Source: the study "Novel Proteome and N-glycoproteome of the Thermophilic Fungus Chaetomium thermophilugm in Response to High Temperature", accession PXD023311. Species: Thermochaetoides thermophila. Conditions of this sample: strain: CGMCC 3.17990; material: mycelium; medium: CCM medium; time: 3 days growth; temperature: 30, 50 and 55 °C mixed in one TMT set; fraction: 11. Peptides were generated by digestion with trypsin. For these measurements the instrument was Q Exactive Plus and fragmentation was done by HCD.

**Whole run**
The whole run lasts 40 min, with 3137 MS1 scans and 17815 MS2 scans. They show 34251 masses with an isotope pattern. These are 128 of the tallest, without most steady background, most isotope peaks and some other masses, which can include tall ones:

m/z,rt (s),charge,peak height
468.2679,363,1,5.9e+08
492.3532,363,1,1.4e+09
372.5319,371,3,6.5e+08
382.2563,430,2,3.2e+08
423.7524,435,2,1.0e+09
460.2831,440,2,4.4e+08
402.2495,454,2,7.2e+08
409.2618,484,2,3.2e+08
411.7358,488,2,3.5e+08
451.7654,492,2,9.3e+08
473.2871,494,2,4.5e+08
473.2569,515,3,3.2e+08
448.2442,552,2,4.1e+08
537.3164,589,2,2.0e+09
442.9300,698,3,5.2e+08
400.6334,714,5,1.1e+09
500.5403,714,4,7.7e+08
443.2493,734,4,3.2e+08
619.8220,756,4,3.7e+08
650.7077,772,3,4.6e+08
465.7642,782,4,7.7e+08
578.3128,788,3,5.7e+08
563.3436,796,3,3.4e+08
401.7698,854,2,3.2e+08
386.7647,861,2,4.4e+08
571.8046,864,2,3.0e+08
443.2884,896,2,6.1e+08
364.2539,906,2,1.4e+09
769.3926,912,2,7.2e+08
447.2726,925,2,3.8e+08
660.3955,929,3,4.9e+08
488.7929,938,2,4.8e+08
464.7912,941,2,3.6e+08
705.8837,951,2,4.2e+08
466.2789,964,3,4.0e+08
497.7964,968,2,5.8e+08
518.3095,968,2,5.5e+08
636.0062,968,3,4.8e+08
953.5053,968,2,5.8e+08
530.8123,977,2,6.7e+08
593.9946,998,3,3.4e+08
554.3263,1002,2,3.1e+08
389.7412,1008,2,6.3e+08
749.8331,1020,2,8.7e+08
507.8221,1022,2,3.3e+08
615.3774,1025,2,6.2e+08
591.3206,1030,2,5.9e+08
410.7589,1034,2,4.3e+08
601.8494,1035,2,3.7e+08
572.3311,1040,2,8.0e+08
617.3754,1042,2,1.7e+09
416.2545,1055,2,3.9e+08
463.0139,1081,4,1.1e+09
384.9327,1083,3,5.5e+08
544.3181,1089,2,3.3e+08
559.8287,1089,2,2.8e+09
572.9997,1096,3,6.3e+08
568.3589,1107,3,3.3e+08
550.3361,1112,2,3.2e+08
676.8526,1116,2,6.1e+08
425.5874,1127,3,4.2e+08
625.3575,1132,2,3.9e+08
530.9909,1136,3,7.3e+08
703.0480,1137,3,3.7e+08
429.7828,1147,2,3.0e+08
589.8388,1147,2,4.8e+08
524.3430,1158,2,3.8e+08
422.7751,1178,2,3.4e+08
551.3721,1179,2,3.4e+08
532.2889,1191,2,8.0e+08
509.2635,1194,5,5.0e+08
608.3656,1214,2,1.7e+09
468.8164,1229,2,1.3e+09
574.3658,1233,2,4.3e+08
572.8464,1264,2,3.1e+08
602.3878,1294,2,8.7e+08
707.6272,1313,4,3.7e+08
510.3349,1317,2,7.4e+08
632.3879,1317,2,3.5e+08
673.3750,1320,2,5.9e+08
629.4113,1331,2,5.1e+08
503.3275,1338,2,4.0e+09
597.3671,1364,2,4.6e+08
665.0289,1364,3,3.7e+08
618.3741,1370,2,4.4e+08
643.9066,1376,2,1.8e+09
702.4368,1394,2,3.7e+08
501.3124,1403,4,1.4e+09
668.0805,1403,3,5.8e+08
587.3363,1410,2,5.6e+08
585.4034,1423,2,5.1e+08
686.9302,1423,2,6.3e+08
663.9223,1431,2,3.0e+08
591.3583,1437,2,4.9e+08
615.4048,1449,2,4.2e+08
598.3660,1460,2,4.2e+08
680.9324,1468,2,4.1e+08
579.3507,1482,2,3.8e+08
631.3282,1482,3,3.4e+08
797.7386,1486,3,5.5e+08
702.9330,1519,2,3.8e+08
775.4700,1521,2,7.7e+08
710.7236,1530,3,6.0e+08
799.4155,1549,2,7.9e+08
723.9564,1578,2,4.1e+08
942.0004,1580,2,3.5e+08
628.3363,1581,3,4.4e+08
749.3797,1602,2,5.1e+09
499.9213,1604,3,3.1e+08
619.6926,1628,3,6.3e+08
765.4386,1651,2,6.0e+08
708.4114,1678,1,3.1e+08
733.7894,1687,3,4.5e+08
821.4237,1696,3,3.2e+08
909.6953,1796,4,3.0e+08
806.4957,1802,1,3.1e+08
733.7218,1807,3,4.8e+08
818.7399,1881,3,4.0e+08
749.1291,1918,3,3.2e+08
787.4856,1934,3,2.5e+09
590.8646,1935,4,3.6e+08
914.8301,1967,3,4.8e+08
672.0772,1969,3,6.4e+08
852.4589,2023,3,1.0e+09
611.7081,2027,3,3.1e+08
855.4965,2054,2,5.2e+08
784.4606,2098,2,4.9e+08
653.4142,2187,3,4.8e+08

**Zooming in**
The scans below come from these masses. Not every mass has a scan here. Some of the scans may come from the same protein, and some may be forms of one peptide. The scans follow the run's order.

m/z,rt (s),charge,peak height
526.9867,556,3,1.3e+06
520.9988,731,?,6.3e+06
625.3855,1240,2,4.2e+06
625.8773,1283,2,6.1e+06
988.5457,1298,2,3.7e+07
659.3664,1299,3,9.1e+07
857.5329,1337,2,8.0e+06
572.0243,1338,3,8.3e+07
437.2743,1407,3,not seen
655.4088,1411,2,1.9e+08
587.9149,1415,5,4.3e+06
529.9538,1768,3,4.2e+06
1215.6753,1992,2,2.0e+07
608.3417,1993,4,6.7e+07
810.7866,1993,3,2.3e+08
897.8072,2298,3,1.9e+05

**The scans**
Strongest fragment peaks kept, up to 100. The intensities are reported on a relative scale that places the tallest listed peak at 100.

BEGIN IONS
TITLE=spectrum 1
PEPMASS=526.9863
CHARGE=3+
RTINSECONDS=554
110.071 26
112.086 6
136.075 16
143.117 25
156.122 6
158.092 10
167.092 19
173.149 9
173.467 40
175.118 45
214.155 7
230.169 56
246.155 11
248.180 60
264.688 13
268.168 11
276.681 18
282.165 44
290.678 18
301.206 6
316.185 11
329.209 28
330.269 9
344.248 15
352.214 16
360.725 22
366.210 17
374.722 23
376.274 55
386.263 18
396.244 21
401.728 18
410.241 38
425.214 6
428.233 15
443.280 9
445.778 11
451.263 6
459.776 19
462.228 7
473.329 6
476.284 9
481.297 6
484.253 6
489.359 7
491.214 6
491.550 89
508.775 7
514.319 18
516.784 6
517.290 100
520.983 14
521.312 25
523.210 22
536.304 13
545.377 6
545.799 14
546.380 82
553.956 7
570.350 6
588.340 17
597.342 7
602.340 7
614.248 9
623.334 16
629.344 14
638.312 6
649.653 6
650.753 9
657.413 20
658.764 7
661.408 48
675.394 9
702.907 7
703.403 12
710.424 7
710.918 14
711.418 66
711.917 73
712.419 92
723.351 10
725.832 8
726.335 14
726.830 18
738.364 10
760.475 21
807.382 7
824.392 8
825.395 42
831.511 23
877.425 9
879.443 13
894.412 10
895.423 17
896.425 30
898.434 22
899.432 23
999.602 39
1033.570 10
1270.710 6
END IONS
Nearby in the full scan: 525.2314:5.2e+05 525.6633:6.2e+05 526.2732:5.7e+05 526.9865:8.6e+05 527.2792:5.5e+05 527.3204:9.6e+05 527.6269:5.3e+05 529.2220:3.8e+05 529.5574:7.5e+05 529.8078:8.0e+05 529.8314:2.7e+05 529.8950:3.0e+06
Peptide candidates:
1. [TMT6plex]-RH[Carbamidomethyl]PAAVDGLK[TMT6plex], 90%
From: AMP-dependent synthetase/ligase domain-containing protein (CTHT_0030170, G0S3P9, Chaetomium thermophilum)
Ions assigned:
- 110.071: imm(H)
- 112.086: imm(R-NH3)
- 230.169: whole tag
- 282.165: b2-NH3^2
- 290.678: b2^2
- 366.210: b4-NH3^2
- 374.722: b4^2
- 376.274: y1
- 401.728: b5-NH3^2
- 410.241: b5^2
- 451.263: b6-NH3^2
- 459.776: b6^2
- 489.359: y2
- 508.775: b7-NH3^2
- 517.290: b7^2
- 520.983: precursor-H2O^3
- 521.312: precursor-NH3^3
- 545.799: b8^2
- 546.380: y3
- 588.340: y9-H2O^2
- 597.342: y9^2
- 602.340: b9^2
- 661.408: y4
- 760.475: y5
- 831.511: y6
- 999.602: y8
- 1033.570: b7

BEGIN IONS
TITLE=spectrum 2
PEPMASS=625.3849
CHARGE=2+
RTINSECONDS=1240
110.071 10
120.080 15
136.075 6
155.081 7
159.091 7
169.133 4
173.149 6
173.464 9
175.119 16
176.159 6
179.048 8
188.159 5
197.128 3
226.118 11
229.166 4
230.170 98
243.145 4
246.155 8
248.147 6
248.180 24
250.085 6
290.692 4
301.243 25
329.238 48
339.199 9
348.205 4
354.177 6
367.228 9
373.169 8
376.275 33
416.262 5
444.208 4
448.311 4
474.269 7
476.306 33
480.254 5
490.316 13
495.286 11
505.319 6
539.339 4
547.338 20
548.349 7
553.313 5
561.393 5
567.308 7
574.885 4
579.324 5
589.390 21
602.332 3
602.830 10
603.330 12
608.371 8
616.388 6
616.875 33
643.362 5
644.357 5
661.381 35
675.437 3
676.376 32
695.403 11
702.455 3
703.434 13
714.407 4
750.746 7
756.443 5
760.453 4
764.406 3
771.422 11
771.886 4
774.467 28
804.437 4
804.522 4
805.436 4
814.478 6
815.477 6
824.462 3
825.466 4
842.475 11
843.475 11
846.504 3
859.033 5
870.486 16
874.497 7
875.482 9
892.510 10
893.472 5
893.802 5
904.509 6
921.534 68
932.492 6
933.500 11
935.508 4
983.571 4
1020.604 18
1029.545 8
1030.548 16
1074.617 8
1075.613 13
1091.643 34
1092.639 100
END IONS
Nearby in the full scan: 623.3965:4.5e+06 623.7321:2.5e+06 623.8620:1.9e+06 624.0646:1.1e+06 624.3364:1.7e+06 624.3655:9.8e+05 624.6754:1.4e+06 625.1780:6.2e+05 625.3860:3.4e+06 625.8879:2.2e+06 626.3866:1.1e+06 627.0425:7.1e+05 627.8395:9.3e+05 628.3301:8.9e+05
Peptide candidates:
1. [TMT6plex]-VFLNGNK[TMT6plex], 99%
From: Formyltetrahydrofolate deformylase-like protein (CTHT_0010500, G0S0M1, Chaetomium thermophilum)
Ions assigned:
- 120.080: imm(F)
- 230.170: whole tag
- 301.243: a1
- 329.238: b1
- 376.275: y1
- 448.311: a2
- 476.306: b2
- 490.316: y2
- 547.338: y3
- 561.393: a3
- 589.390: b3
- 616.875: precursor-NH3^2
- 644.357: y4-NH3
- 661.381: y4
- 675.437: a4
- 703.434: b4
- 760.453: b5
- 774.467: y5
- 846.504: a6
- 874.497: b6
- 904.509: y6-NH3
- 921.534: y6

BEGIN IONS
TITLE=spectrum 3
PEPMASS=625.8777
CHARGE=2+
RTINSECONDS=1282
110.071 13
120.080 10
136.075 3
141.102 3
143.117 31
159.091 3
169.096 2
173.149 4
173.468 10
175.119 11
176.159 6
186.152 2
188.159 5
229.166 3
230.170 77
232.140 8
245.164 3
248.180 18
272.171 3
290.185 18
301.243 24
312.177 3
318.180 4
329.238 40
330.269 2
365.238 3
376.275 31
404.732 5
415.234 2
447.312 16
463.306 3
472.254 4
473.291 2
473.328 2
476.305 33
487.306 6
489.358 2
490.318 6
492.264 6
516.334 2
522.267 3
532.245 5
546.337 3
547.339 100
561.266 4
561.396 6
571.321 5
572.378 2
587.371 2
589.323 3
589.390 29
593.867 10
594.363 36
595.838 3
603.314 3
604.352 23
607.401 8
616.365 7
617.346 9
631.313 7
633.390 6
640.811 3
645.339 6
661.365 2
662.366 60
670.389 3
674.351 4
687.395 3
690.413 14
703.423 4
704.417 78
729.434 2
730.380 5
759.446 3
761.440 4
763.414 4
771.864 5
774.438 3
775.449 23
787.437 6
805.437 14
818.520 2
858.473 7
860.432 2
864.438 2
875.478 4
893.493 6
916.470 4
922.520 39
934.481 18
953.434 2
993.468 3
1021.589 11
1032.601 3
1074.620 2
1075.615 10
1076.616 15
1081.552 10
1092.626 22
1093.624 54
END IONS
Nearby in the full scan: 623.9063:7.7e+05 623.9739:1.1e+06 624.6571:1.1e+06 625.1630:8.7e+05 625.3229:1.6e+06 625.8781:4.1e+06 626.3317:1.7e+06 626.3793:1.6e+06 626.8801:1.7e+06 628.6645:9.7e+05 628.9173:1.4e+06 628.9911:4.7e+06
Against scan 2, this peptide measures about 0.99 Da heavier. Shared peaks include scan 2's b1, b2, b3, y1, y2 and y3. Shifted by that mass: scan 2's b4 to 704.417, b5 to 761.440, b6 to 875.478, y4 to 662.366, y5 to 775.449.
Peptide candidates:
1. [TMT6plex]-VFLN[Deamidated]GNK[TMT6plex], 99%
From: Formyltetrahydrofolate deformylase-like protein (CTHT_0010500, G0S0M1, Chaetomium thermophilum)
Ions assigned:
- 120.080: imm(F)
- 230.170: whole tag
- 301.243: a1
- 329.238: b1
- 376.275: y1
- 473.291: y2-NH3
- 476.305: b2
- 490.318: y2
- 547.339: y3
- 561.396: a3
- 589.390: b3
- 645.339: y4-NH3
- 662.366: y4
- 687.395: b4-NH3
- 704.417: b4
- 761.440: b5
- 775.449: y5
- 875.478: b6
- 922.520: y6

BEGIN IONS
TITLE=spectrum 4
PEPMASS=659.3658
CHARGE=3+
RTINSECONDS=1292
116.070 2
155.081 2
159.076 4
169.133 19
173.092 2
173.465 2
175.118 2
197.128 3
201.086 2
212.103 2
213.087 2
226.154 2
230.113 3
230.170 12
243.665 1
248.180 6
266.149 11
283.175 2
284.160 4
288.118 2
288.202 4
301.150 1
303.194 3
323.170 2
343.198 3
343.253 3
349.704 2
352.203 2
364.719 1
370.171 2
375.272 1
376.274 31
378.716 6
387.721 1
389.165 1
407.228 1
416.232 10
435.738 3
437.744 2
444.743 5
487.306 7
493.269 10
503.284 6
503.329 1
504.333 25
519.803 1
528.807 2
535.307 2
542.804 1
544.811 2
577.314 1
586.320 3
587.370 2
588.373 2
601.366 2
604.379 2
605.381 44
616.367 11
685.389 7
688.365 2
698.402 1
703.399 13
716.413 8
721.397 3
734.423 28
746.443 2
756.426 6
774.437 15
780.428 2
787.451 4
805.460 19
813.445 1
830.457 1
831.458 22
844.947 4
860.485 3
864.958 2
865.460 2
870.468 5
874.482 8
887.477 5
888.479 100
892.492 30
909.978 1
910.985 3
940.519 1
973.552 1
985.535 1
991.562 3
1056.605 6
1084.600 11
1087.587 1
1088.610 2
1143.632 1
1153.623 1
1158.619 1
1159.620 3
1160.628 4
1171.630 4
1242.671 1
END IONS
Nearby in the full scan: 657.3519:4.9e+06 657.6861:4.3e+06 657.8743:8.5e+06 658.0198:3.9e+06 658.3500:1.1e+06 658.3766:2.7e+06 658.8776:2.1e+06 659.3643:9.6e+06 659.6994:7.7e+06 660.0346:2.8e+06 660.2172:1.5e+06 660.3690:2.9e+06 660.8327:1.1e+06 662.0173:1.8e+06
Peptide candidates:
1. [TMT6plex]-LC[Carbamidomethyl]LSAGGPVSAETQK[TMT6plex], 99%
From: AMP-dependent synthetase/ligase domain-containing protein (CTHT_0030170, G0S3P9, Chaetomium thermophilum)
Ions assigned:
- 155.081: int(GP)
- 159.076: int(SA)
- 169.133: int(PV-CO)
- 173.092: int(AE-CO)
- 197.128: int(PV)
- 201.086: int(AE)
- 212.103: int(GGP)
- 230.113: int(TQ)
- 230.170: whole tag
- 266.149: int(PVS-H2O)
- 284.160: int(PVS)
- 288.118: int(SAE)
- 303.194: y3^2
- 343.253: b1
- 376.274: y1
- 389.165: int(SAET)
- 437.744: y6-H2O^2
- 487.306: y2-NH3
- 503.284: b2
- 504.333: y2
- 544.811: y8^2
- 587.370: y3-H2O
- 588.373: a3
- 605.381: y3
- 616.367: b3
- 685.389: b4-H2O
- 703.399: b4
- 716.413: y4-H2O
- 734.423: y4
- 746.443: a5
- 756.426: b5-H2O
- 774.437: b5
- 787.451: y5-H2O
- 805.460: y5
- 813.445: b6-H2O
- 831.458: b6
- 860.485: a7
- 870.468: b7-H2O
- 874.482: y6-H2O
- 888.479: b7
- 892.492: y6
- 973.552: y7-H2O
- 985.535: b8
- 991.562: y7
- 1056.605: a9
- 1084.600: b9
- 1088.610: y8
- 1143.632: a10
- 1153.623: b10-H2O
- 1171.630: b10
- 1242.671: b11

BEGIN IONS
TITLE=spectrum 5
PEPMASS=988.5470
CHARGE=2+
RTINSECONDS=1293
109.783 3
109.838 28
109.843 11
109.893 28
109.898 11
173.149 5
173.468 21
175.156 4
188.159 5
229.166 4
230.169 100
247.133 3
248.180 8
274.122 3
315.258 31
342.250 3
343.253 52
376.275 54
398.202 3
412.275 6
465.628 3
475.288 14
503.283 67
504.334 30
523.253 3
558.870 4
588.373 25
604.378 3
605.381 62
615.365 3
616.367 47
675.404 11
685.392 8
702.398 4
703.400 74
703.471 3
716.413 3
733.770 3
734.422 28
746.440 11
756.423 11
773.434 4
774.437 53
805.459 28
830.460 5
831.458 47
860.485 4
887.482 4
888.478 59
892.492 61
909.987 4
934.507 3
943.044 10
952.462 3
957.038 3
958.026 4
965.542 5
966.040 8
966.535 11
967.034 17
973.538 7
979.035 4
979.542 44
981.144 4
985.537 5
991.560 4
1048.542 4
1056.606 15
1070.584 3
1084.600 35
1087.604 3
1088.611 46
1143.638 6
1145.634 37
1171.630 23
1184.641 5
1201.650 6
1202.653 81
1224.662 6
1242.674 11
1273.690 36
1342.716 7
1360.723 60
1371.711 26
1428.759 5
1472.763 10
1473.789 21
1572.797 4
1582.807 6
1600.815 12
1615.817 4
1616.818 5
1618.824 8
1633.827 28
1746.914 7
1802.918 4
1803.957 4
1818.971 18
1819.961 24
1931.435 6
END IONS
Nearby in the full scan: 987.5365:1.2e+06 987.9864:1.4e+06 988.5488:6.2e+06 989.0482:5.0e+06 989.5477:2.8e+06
The same neutral mass as scan 4, at another charge and at about the same time. Recurring here: that scan's y1, y2, y3, y4, y5, y6, y7 and y8.
Peptide candidates:
1. [TMT6plex]-LC[Carbamidomethyl]LSAGGPVSAETQK[TMT6plex], 99%
From: AMP-dependent synthetase/ligase domain-containing protein (CTHT_0030170, G0S3P9, Chaetomium thermophilum)
Ions assigned:
- 230.169: whole tag
- 274.122: int(C[Carbamidomethyl]L)
- 315.258: a1
- 343.253: b1
- 376.275: y1
- 475.288: a2
- 503.283: b2
- 504.334: y2
- 588.373: a3
- 605.381: y3
- 616.367: b3
- 675.404: a4
- 685.392: b4-H2O
- 703.400: b4
- 716.413: y4-H2O
- 734.422: y4
- 746.440: a5
- 756.423: b5-H2O
- 774.437: b5
- 805.459: y5
- 831.458: b6
- 860.485: a7
- 888.478: b7
- 892.492: y6
- 979.542: precursor-H2O^2
- 985.537: b8
- 991.560: y7
- 1056.606: a9
- 1084.600: b9
- 1088.611: y8
- 1143.638: a10
- 1145.634: y9
- 1171.630: b10
- 1184.641: y10-H2O
- 1202.653: y10
- 1224.662: b11-H2O
- 1242.674: b11
- 1273.690: y11
- 1342.716: y12-H2O
- 1360.723: y12
- 1371.711: b12
- 1472.763: b13
- 1582.807: b14-H2O
- 1600.815: b14
- 1615.817: y14-H2O
- 1616.818: y14-NH3
- 1633.827: y14

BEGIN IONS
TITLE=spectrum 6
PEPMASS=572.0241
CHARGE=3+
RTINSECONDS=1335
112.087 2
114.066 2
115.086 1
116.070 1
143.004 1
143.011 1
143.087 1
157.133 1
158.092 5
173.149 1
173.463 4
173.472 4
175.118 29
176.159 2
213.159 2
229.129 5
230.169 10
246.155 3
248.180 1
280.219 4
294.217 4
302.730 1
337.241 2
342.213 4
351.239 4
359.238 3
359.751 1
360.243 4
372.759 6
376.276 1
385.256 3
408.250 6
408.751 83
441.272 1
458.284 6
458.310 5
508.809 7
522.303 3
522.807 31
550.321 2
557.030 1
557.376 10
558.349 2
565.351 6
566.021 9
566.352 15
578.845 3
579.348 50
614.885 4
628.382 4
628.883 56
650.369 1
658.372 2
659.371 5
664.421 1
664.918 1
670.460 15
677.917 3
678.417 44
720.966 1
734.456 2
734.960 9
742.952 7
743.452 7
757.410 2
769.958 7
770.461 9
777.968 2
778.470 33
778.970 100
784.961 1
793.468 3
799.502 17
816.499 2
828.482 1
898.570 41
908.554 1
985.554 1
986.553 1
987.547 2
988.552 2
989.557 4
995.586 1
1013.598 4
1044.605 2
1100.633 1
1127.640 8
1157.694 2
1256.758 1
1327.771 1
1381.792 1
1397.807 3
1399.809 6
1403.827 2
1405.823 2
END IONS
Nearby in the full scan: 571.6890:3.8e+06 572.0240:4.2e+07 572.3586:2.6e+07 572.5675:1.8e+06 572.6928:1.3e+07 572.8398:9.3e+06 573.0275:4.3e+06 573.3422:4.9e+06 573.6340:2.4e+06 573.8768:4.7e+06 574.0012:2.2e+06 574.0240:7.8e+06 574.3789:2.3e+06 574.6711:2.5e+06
Peptide candidates:
1. [TMT6plex]-K[TMT6plex]NDVELVVLAR, 99%
From: Formyltetrahydrofolate deformylase-like protein (CTHT_0010500, G0S0M1, Chaetomium thermophilum)
Ions assigned:
- 112.087: imm(R-NH3)
- 158.092: y1-NH3
- 175.118: y1
- 213.159: int(LV)
- 229.129: y2-NH3
- 230.169: whole tag
- 246.155: y2
- 294.217: b1^2
- 342.213: y3-NH3
- 351.239: b2^2
- 359.238: y3
- 408.751: b3^2
- 441.272: y8-NH3^2
- 458.284: b4^2
- 458.310: y4
- 522.807: b5^2
- 557.376: y5
- 566.021: precursor-H2O^3
- 566.352: precursor-NH3^3
- 579.348: b6^2
- 628.883: b7^2
- 670.460: y6
- 678.417: b8^2
- 734.960: b9^2
- 799.502: y7
- 816.499: b3
- 898.570: y8
- 995.586: y9-H2O
- 1013.598: y9
- 1044.605: b5
- 1127.640: y10
- 1157.694: b6
- 1256.758: b7

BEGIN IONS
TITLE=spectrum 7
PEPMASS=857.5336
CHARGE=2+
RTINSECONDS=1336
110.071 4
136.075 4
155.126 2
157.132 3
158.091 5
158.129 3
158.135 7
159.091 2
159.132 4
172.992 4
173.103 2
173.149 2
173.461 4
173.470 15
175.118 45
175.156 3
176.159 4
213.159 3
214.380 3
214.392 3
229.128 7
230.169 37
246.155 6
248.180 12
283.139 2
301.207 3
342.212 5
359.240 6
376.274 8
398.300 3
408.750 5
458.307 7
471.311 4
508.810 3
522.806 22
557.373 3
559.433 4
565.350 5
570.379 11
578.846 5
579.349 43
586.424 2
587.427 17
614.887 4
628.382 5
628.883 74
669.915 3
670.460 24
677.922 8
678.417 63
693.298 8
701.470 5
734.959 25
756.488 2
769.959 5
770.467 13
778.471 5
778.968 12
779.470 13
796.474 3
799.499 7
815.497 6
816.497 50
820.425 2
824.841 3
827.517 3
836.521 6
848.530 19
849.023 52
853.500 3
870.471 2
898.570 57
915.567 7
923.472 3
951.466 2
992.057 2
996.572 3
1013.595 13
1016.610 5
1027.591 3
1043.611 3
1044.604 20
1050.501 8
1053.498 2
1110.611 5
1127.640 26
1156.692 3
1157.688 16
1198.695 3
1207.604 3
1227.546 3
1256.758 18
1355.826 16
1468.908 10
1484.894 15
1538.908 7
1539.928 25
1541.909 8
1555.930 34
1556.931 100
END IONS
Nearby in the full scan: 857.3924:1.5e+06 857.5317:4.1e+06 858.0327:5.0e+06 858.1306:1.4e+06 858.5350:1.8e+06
Same neutral mass as scan 6, in a different charge state and at about the same time. Shared peaks include scan 6's y3, y4, y5, y6, y7, y8, y9 and y10.
Peptide candidates:
1. [TMT6plex]-K[TMT6plex]NDVELVVLAR, 99%
From: Formyltetrahydrofolate deformylase-like protein (CTHT_0010500, G0S0M1, Chaetomium thermophilum)
Ions assigned:
- 158.091: y1-NH3
- 175.118: y1
- 213.159: int(LV)
- 229.128: y2-NH3
- 230.169: whole tag
- 246.155: y2
- 342.212: y3-NH3
- 359.240: y3
- 458.307: y4
- 522.806: b5^2
- 557.373: y5
- 559.433: a1
- 579.349: b6^2
- 587.427: b1
- 628.883: b7^2
- 670.460: y6
- 678.417: b8^2
- 701.470: b2
- 734.959: b9^2
- 799.499: y7
- 816.497: b3
- 848.530: precursor-H2O^2
- 849.023: precursor-NH3^2
- 898.570: y8
- 915.567: b4
- 996.572: y9-NH3
- 1013.595: y9
- 1016.610: a5
- 1044.604: b5
- 1110.611: y10-NH3
- 1127.640: y10
- 1157.688: b6
- 1256.758: b7
- 1355.826: b8
- 1468.908: b9

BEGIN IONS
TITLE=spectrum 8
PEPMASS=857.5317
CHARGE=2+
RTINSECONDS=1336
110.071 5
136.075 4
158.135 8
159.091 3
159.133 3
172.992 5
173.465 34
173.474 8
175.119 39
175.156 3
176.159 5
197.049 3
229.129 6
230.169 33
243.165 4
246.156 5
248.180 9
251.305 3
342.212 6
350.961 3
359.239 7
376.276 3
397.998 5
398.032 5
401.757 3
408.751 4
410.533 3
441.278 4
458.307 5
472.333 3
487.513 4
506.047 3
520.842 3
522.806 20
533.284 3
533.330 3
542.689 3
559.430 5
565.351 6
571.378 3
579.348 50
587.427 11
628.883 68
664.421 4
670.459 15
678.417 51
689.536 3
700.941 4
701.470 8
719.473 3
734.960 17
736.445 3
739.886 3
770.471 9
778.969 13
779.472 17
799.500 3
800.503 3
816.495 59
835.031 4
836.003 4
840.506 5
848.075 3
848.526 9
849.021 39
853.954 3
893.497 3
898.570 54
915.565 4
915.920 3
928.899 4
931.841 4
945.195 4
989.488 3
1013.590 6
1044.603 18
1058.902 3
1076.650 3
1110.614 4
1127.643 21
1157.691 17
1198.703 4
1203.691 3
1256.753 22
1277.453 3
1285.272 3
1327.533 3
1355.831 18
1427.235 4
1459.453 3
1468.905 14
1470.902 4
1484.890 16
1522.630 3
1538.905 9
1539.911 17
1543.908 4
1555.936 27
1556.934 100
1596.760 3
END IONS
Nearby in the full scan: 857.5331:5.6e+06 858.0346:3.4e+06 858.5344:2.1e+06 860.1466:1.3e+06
Same neutral mass as scan 6, at another charge and at about the same time. Shared peaks include scan 6's y2, y3, y4, y6, y7, y8, y9 and y10.
Peptide candidates:
1. [TMT6plex]-K[TMT6plex]NDVELVVLAR, 99%
From: Formyltetrahydrofolate deformylase-like protein (CTHT_0010500, G0S0M1, Chaetomium thermophilum)
Ions assigned:
- 175.119: y1
- 229.129: y2-NH3
- 230.169: whole tag
- 246.156: y2
- 342.212: y3-NH3
- 359.239: y3
- 441.278: y4-NH3
- 458.307: y4
- 522.806: b5^2
- 559.430: a1
- 579.348: b6^2
- 587.427: b1
- 628.883: b7^2
- 670.459: y6
- 678.417: b8^2
- 701.470: b2
- 734.960: b9^2
- 770.471: b10^2
- 799.500: y7
- 800.503: y7 13C
- 816.495: b3
- 848.526: precursor-H2O^2
- 849.021: precursor-NH3^2
- 898.570: y8
- 915.565: b4
- 1013.590: y9
- 1044.603: b5
- 1110.614: y10-NH3
- 1127.643: y10
- 1157.691: b6
- 1256.753: b7
- 1355.831: b8
- 1468.905: b9

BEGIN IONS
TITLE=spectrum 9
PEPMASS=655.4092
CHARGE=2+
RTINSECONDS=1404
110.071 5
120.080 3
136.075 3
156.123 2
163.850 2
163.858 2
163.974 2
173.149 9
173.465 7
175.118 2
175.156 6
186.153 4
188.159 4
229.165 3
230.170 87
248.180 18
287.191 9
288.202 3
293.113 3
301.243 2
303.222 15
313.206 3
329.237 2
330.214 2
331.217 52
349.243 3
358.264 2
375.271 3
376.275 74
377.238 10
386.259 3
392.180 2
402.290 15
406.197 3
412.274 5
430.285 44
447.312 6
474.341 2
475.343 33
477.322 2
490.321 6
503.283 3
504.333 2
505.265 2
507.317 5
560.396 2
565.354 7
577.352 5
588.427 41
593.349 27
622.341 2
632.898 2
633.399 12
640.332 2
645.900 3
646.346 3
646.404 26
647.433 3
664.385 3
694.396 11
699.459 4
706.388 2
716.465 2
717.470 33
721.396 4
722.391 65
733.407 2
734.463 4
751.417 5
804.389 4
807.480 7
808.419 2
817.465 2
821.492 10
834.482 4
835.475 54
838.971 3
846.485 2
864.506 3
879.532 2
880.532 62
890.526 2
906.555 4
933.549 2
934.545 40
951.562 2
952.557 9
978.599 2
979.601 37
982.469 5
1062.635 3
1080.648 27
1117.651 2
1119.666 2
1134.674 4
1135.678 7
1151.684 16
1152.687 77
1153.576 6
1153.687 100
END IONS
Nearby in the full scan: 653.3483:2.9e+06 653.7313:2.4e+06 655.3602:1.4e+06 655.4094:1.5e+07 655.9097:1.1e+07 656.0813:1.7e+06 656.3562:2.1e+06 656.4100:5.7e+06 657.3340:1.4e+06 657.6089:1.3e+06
Peptide candidates:
1. [TMT6plex]-TVYELVK[TMT6plex], 99%
From: AMP-dependent synthetase/ligase domain-containing protein (CTHT_0030170, G0S3P9, Chaetomium thermophilum)
Ions assigned:
- 136.075: imm(Y)
- 230.170: whole tag
- 293.113: int(YE)
- 303.222: a1
- 331.217: b1
- 358.264: y1-H2O
- 376.275: y1
- 392.180: int(VYE)
- 402.290: a2
- 406.197: int(YEL)
- 412.274: b2-H2O
- 430.285: b2
- 475.343: y2
- 505.265: int(VYEL)
- 565.354: a3
- 588.427: y3
- 593.349: b3
- 646.404: precursor-H2O^2
- 694.396: a4
- 699.459: y4-H2O
- 717.470: y4
- 722.391: b4
- 807.480: a5
- 817.465: b5-H2O
- 835.475: b5
- 880.532: y5
- 934.545: b6
- 979.601: y6

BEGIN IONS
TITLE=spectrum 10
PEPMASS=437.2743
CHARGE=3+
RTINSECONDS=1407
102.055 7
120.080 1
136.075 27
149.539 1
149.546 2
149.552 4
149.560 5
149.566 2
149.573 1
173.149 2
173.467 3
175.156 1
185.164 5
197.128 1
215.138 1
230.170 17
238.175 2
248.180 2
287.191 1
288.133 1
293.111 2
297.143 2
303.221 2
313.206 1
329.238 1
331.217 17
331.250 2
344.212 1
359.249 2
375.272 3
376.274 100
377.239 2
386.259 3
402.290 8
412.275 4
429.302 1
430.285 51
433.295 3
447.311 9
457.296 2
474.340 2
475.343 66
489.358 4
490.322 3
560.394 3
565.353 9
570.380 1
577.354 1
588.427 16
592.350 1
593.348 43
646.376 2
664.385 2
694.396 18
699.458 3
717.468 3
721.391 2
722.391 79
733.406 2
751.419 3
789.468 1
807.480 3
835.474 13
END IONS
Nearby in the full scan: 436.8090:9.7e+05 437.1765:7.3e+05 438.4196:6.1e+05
Same neutral mass as scan 9, at another charge and at about the same time. Shared peaks include scan 9's b2, b3, b4, b5, y1, y2, y3 and y4.
Peptide candidates:
1. [TMT6plex]-TVYELVK[TMT6plex], 99%
From: AMP-dependent synthetase/ligase domain-containing protein (CTHT_0030170, G0S3P9, Chaetomium thermophilum)
Ions assigned:
- 102.055: imm(E)
- 136.075: imm(Y)
- 230.170: whole tag
- 238.175: y2^2
- 293.111: int(YE)
- 303.221: a1
- 331.217: b1
- 359.249: y1-NH3
- 376.274: y1
- 402.290: a2
- 412.275: b2-H2O
- 430.285: b2
- 475.343: y2
- 565.353: a3
- 588.427: y3
- 593.348: b3
- 694.396: a4
- 699.458: y4-H2O
- 717.468: y4
- 722.391: b4
- 807.480: a5
- 835.474: b5

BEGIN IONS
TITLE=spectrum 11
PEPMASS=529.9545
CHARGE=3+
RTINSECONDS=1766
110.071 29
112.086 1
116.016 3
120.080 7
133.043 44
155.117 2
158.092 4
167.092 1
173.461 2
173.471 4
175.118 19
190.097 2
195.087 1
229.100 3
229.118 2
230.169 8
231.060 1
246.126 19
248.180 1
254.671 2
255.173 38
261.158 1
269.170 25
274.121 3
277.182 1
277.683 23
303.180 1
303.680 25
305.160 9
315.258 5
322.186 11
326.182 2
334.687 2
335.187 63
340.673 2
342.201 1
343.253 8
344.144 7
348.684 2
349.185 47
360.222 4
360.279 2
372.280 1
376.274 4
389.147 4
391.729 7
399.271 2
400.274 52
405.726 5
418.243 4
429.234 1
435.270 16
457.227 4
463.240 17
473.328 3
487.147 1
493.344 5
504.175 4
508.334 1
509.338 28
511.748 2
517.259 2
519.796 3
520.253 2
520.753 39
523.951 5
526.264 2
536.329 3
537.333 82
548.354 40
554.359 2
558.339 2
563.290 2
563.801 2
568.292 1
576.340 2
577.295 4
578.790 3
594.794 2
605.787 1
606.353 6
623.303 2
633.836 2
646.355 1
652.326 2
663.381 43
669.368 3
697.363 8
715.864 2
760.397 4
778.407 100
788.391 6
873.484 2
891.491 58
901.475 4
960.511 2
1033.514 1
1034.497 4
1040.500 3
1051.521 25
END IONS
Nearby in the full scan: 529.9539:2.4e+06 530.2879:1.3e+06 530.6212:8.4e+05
Peptide candidates:
1. [TMT6plex]-IGHC[Carbamidomethyl]LN[Deamidated]DLLFR, 99%
From: Formyltetrahydrofolate deformylase-like protein (CTHT_0010500, G0S0M1, Chaetomium thermophilum)
Ions assigned:
- 110.071: imm(H)
- 112.086: imm(R-NH3)
- 120.080: imm(F)
- 133.043: imm(C(cam))
- 158.092: y1-NH3
- 167.092: int(GH-CO)
- 175.118: y1
- 195.087: int(GH)
- 229.118: int(LN[Deamidated])
- 230.169: whole tag
- 231.060: int(N[Deamidated]D)
- 246.126: int(C[Carbamidomethyl]L-CO)
- 261.158: int(LF)
- 269.170: b3^2
- 274.121: int(C[Carbamidomethyl]L)
- 305.160: y2-NH3
- 315.258: a1
- 322.186: y2
- 342.201: int(DLL)
- 343.253: b1
- 344.144: int(LN[Deamidated]D)
- 349.185: b4^2
- 372.280: a2
- 389.147: int(C[Carbamidomethyl]LN[Deamidated])
- 400.274: b2
- 405.726: b5^2
- 418.243: y3-NH3
- 435.270: y3
- 457.227: int(LN[Deamidated]DL)
- 463.240: b6^2
- 504.175: int(C[Carbamidomethyl]LN[Deamidated]D)
- 509.338: a3
- 511.748: b7-H2O^2
- 517.259: y8-H2O^2
- 520.753: b7^2
- 523.951: precursor-H2O^3
- 526.264: y8^2
- 537.333: b3
- 548.354: y4
- 568.292: b8-H2O^2
- 577.295: b8^2
- 594.794: y9^2
- 623.303: y10^2
- 633.836: b9^2
- 646.355: y5-NH3
- 663.381: y5
- 669.368: a4
- 697.363: b4
- 760.397: y6-H2O
- 778.407: y6
- 873.484: y7-H2O
- 891.491: y7
- 1033.514: y8-H2O
- 1034.497: y8-NH3
- 1040.500: b7
- 1051.521: y8

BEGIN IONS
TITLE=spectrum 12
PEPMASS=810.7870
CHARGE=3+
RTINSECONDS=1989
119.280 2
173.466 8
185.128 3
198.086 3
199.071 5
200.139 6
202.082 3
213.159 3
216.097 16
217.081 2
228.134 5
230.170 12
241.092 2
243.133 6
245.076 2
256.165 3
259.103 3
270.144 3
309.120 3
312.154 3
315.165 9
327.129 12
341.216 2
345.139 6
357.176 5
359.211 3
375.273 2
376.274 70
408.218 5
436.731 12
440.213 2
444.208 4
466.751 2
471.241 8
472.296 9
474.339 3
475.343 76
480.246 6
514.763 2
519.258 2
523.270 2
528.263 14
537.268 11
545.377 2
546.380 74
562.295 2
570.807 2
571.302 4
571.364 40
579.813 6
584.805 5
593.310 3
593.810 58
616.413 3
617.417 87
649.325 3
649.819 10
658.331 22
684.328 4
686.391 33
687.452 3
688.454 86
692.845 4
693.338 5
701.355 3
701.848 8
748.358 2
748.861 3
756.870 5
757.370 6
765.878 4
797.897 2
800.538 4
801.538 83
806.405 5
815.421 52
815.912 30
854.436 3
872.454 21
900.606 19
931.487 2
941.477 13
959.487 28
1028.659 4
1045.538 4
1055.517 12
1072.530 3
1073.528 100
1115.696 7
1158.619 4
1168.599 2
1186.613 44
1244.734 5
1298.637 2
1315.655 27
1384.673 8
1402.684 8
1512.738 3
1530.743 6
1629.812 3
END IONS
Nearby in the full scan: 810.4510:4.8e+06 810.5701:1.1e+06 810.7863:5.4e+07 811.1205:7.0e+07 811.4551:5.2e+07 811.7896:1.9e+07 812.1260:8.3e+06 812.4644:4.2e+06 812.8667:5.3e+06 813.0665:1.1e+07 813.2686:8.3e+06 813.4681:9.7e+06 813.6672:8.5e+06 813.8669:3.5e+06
Peptide candidates:
1. [TMT6plex]-ELVDEGSNIESQVLAAAVK[TMT6plex], 99%
From: Formyltetrahydrofolate deformylase-like protein (CTHT_0010500, G0S0M1, Chaetomium thermophilum)
Ions assigned:
- 185.128: int(LA)
- 198.086: int(SQ-H2O)
- 199.071: int(ES-H2O)
- 200.139: int(NI-CO)
- 202.082: int(SN)
- 213.159: int(LV)
- 216.097: int(SQ)
- 217.081: int(ES)
- 228.134: int(NI)
- 230.170: whole tag
- 241.092: int(GSN-H2O)
- 243.133: int(IE)
- 245.076: int(DE)
- 256.165: int(LAA)
- 259.103: int(GSN)
- 315.165: int(SNI)
- 327.129: int(ESQ-H2O)
- 341.216: int(QVL)
- 345.139: int(ESQ)
- 357.176: int(NIE)
- 359.211: b1
- 376.274: y1
- 444.208: int(SNIE)
- 472.296: b2
- 475.343: y2
- 546.380: y3
- 571.364: b3
- 617.417: y4
- 686.391: b4
- 688.454: y5
- 801.538: y6
- 854.436: b6-H2O
- 872.454: b6
- 900.606: y7
- 931.487: a7
- 941.477: b7-H2O
- 959.487: b7
- 1028.659: y8
- 1045.538: a8
- 1055.517: b8-H2O
- 1073.528: b8
- 1115.696: y9
- 1158.619: a9
- 1168.599: b9-H2O
- 1186.613: b9
- 1244.734: y10
- 1298.637: b10-NH3
- 1315.655: b10
- 1384.673: b11-H2O
- 1402.684: b11
- 1512.738: b12-H2O
- 1530.743: b12
- 1629.812: b13

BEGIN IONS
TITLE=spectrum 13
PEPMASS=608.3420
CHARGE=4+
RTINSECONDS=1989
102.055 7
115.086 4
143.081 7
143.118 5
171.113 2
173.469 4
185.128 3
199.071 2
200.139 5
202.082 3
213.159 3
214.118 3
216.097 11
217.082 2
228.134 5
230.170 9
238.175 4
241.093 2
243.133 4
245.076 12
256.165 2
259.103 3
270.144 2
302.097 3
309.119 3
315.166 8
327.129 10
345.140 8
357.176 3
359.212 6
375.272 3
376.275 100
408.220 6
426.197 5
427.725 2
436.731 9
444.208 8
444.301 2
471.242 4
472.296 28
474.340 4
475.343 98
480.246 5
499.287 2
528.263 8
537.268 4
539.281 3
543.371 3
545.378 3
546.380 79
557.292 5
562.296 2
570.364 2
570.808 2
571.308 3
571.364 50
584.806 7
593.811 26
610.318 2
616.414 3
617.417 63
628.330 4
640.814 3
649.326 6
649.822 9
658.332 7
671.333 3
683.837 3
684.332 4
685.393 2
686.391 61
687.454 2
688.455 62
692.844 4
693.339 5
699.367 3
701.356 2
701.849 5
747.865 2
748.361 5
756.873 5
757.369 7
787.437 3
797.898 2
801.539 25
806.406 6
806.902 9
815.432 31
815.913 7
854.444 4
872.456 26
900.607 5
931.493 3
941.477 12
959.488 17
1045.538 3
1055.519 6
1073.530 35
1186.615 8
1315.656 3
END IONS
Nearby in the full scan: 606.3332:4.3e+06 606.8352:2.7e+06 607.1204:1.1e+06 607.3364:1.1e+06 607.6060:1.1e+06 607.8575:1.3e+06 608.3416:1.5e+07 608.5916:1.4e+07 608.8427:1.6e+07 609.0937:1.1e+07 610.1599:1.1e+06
Same neutral mass as scan 12, at another charge and at about the same time. Recurring here: scan 12's b10, y1, y2, y3, y4, y5, y6 and y7.
Peptide candidates:
1. [TMT6plex]-ELVDEGSNIESQVLAAAVK[TMT6plex], 99%
From: Formyltetrahydrofolate deformylase-like protein (CTHT_0010500, G0S0M1, Chaetomium thermophilum)
Ions assigned:
- 102.055: imm(E)
- 115.086: int(AA-CO)
- 143.081: int(AA)
- 143.118: int(AV-CO)
- 171.113: int(AV)
- 185.128: int(LA)
- 199.071: int(ES-H2O)
- 200.139: int(NI-CO)
- 202.082: int(SN)
- 213.159: int(LV)
- 214.118: int(AAA)
- 216.097: int(SQ)
- 217.082: int(ES)
- 228.134: int(NI)
- 230.170: whole tag
- 238.175: y2^2
- 241.093: int(GSN-H2O)
- 243.133: int(IE)
- 245.076: int(DE)
- 256.165: int(LAA)
- 259.103: int(GSN)
- 302.097: int(DEG)
- 315.166: int(SNI)
- 327.129: int(ESQ-H2O)
- 345.140: int(ESQ)
- 357.176: int(NIE)
- 359.212: b1
- 376.275: y1
- 444.208: int(SNIE)
- 444.301: a2
- 472.296: b2
- 475.343: y2
- 543.371: a3
- 546.380: y3
- 571.364: b3
- 617.417: y4
- 686.391: b4
- 688.455: y5
- 787.437: a5
- 801.539: y6
- 815.432: b5
- 854.444: b6-H2O
- 872.456: b6
- 900.607: y7
- 931.493: a7
- 941.477: b7-H2O
- 959.488: b7
- 1045.538: a8
- 1055.519: b8-H2O
- 1073.530: b8
- 1186.615: b9
- 1315.656: b10

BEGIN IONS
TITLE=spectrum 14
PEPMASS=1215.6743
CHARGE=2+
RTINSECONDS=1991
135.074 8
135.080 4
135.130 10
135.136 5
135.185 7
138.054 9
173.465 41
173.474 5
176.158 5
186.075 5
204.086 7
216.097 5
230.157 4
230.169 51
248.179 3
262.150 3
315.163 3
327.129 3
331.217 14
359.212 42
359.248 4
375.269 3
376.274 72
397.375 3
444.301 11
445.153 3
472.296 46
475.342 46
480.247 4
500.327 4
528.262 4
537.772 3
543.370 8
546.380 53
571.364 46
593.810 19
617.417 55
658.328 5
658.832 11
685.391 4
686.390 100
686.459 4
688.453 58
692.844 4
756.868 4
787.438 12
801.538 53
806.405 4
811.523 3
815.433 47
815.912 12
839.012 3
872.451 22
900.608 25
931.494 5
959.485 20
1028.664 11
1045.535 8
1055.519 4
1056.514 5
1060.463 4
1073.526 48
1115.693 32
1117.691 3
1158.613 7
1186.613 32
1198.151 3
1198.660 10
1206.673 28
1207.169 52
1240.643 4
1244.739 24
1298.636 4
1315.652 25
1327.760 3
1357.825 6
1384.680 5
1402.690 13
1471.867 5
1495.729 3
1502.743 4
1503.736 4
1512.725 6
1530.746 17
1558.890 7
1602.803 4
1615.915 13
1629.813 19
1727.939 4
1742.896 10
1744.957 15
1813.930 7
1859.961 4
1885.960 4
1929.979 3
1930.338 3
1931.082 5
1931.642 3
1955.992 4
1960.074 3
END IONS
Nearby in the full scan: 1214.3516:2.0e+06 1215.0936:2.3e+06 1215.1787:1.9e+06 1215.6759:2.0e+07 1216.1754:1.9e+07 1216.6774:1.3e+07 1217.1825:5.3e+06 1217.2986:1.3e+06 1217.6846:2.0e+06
Same neutral mass as scan 13, at another charge and at about the same time. Recurring here: scan 13's b10, y1, y2, y3, y4, y5, y6 and y7.
Peptide candidates:
1. [TMT6plex]-ELVDEGSNIESQVLAAAVK[TMT6plex], 99%
From: Formyltetrahydrofolate deformylase-like protein (CTHT_0010500, G0S0M1, Chaetomium thermophilum)
Ions assigned:
- 216.097: int(SQ)
- 230.169: whole tag
- 315.163: int(SNI)
- 331.217: a1
- 359.212: b1
- 359.248: y1-NH3
- 376.274: y1
- 444.301: a2
- 472.296: b2
- 475.342: y2
- 543.370: a3
- 546.380: y3
- 571.364: b3
- 617.417: y4
- 686.390: b4
- 688.453: y5
- 787.438: a5
- 801.538: y6
- 815.433: b5
- 872.451: b6
- 900.608: y7
- 931.494: a7
- 959.485: b7
- 1028.664: y8
- 1045.535: a8
- 1055.519: b8-H2O
- 1056.514: b8-H2O 13C
- 1073.526: b8
- 1115.693: y9
- 1158.613: a9
- 1186.613: b9
- 1206.673: precursor-H2O^2
- 1207.169: precursor-NH3^2
- 1244.739: y10
- 1298.636: b10-NH3
- 1315.652: b10
- 1357.825: y11
- 1384.680: b11-H2O
- 1402.690: b11
- 1471.867: y12
- 1502.743: a12
- 1503.736: a12 13C
- 1512.725: b12-H2O
- 1530.746: b12
- 1558.890: y13
- 1615.915: y14
- 1629.813: b13
- 1727.939: y15-NH3
- 1742.896: b14
- 1744.957: y15
- 1813.930: b15
- 1955.992: b17

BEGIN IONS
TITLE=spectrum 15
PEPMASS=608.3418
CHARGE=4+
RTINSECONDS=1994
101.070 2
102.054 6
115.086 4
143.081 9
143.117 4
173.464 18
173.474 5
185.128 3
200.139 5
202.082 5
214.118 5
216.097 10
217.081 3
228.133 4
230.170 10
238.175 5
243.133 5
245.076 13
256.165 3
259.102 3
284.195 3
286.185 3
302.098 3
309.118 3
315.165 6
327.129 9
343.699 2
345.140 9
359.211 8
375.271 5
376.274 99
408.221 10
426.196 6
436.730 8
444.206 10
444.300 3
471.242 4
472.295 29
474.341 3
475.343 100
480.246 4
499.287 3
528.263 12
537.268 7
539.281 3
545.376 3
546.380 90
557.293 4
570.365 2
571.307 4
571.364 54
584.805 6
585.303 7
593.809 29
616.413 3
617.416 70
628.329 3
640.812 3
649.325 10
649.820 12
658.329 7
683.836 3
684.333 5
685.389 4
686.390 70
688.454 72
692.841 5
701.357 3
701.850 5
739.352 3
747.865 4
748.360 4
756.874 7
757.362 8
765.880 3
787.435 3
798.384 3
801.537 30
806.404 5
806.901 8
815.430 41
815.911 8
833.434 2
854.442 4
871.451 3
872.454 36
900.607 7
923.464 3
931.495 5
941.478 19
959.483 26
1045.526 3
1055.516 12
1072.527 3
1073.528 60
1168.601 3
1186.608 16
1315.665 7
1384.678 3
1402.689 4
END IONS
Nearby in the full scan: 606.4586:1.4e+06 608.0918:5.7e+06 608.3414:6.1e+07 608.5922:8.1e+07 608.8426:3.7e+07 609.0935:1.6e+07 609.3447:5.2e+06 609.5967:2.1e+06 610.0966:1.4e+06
The same precursor as scan 13 and at about the same time. Recurring here: scan 13's y1, y2, y2^2, y3, y4, y5, y6 and y7.
Peptide candidates:
1. [TMT6plex]-ELVDEGSNIESQVLAAAVK[TMT6plex], 99%
From: Formyltetrahydrofolate deformylase-like protein (CTHT_0010500, G0S0M1, Chaetomium thermophilum)
Ions assigned:
- 101.070: imm(Q)
- 102.054: imm(E)
- 115.086: int(AA-CO)
- 143.081: int(AA)
- 185.128: int(LA)
- 200.139: int(NI-CO)
- 202.082: int(SN)
- 214.118: int(AAA)
- 216.097: int(SQ)
- 217.081: int(ES)
- 228.133: int(NI)
- 230.170: whole tag
- 238.175: y2^2
- 243.133: int(IE)
- 245.076: int(DE)
- 256.165: int(LAA)
- 259.102: int(GSN)
- 284.195: int(VLA)
- 302.098: int(DEG)
- 315.165: int(SNI)
- 327.129: int(ESQ-H2O)
- 345.140: int(ESQ)
- 359.211: b1
- 376.274: y1
- 444.206: int(SNIE)
- 444.300: a2
- 472.295: b2
- 475.343: y2
- 546.380: y3
- 571.364: b3
- 617.416: y4
- 686.390: b4
- 688.454: y5
- 787.435: a5
- 801.537: y6
- 815.430: b5
- 854.442: b6-H2O
- 872.454: b6
- 900.607: y7
- 931.495: a7
- 941.478: b7-H2O
- 959.483: b7
- 1055.516: b8-H2O
- 1073.528: b8
- 1168.601: b9-H2O
- 1186.608: b9
- 1315.665: b10
- 1384.678: b11-H2O
- 1402.689: b11

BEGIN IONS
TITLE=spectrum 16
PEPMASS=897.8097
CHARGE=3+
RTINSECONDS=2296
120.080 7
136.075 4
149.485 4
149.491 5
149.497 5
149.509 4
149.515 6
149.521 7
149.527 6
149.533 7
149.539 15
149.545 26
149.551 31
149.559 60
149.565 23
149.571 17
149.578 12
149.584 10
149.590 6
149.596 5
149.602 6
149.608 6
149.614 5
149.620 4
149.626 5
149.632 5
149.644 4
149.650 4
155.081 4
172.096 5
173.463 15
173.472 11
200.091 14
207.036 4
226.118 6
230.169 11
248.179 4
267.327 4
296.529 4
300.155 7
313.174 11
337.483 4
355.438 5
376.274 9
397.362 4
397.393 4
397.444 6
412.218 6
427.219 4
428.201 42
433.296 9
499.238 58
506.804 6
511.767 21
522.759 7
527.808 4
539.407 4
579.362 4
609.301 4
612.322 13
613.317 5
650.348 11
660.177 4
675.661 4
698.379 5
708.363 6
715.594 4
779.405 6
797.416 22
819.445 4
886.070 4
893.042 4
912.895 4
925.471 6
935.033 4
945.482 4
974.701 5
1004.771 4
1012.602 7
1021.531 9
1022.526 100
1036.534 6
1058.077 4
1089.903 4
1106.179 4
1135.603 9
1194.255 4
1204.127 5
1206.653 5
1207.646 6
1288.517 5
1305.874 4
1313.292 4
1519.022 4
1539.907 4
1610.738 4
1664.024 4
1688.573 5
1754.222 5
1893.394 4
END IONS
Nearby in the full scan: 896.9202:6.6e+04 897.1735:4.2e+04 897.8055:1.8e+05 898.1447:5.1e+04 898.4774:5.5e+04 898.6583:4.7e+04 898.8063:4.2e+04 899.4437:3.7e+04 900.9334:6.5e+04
Peptide candidates: unknown

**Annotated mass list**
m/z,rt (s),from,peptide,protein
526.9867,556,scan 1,[TMT6plex]-RH[Carbamidomethyl]PAAVDGLK[TMT6plex],AMP-dependent synthetase/ligase domain-containing protein (G0S3P9)
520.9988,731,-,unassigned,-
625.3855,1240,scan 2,[TMT6plex]-VFLNGNK[TMT6plex],Formyltetrahydrofolate deformylase-like protein (G0S0M1)
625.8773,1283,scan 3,[TMT6plex]-VFLN[Deamidated]GNK[TMT6plex],Formyltetrahydrofolate deformylase-like protein (G0S0M1)
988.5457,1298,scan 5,[TMT6plex]-LC[Carbamidomethyl]LSAGGPVSAETQK[TMT6plex],AMP-dependent synthetase/ligase domain-containing protein (G0S3P9)
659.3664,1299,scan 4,[TMT6plex]-LC[Carbamidomethyl]LSAGGPVSAETQK[TMT6plex],AMP-dependent synthetase/ligase domain-containing protein (G0S3P9)
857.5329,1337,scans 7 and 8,[TMT6plex]-K[TMT6plex]NDVELVVLAR,Formyltetrahydrofolate deformylase-like protein (G0S0M1)
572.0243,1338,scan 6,[TMT6plex]-K[TMT6plex]NDVELVVLAR,Formyltetrahydrofolate deformylase-like protein (G0S0M1)
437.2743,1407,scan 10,[TMT6plex]-TVYELVK[TMT6plex],AMP-dependent synthetase/ligase domain-containing protein (G0S3P9)
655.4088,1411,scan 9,[TMT6plex]-TVYELVK[TMT6plex],AMP-dependent synthetase/ligase domain-containing protein (G0S3P9)
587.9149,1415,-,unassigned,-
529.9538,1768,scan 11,[TMT6plex]-IGHC[Carbamidomethyl]LN[Deamidated]DLLFR,Formyltetrahydrofolate deformylase-like protein (G0S0M1)
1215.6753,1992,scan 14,[TMT6plex]-ELVDEGSNIESQVLAAAVK[TMT6plex],Formyltetrahydrofolate deformylase-like protein (G0S0M1)
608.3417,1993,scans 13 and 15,[TMT6plex]-ELVDEGSNIESQVLAAAVK[TMT6plex],Formyltetrahydrofolate deformylase-like protein (G0S0M1)
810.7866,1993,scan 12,[TMT6plex]-ELVDEGSNIESQVLAAAVK[TMT6plex],Formyltetrahydrofolate deformylase-like protein (G0S0M1)
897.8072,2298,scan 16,unassigned,-

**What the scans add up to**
- Scans 1, 4, 5, 9 and 10: 3 peptides of AMP-dependent synthetase/ligase domain-containing protein (CTHT_0030170, G0S3P9, Chaetomium thermophilum). These scans cover residues 36-45, 54-60 and 426-440 of its 694 residues.
- Scans 2, 3, 6, 7, 8, 11, 12, 13, 14 and 15: 4 peptides of Formyltetrahydrofolate deformylase-like protein (CTHT_0010500, G0S0M1, Chaetomium thermophilum). These scans cover residues 98-108, 162-172, 249-267 and 274-280 of its 285 residues.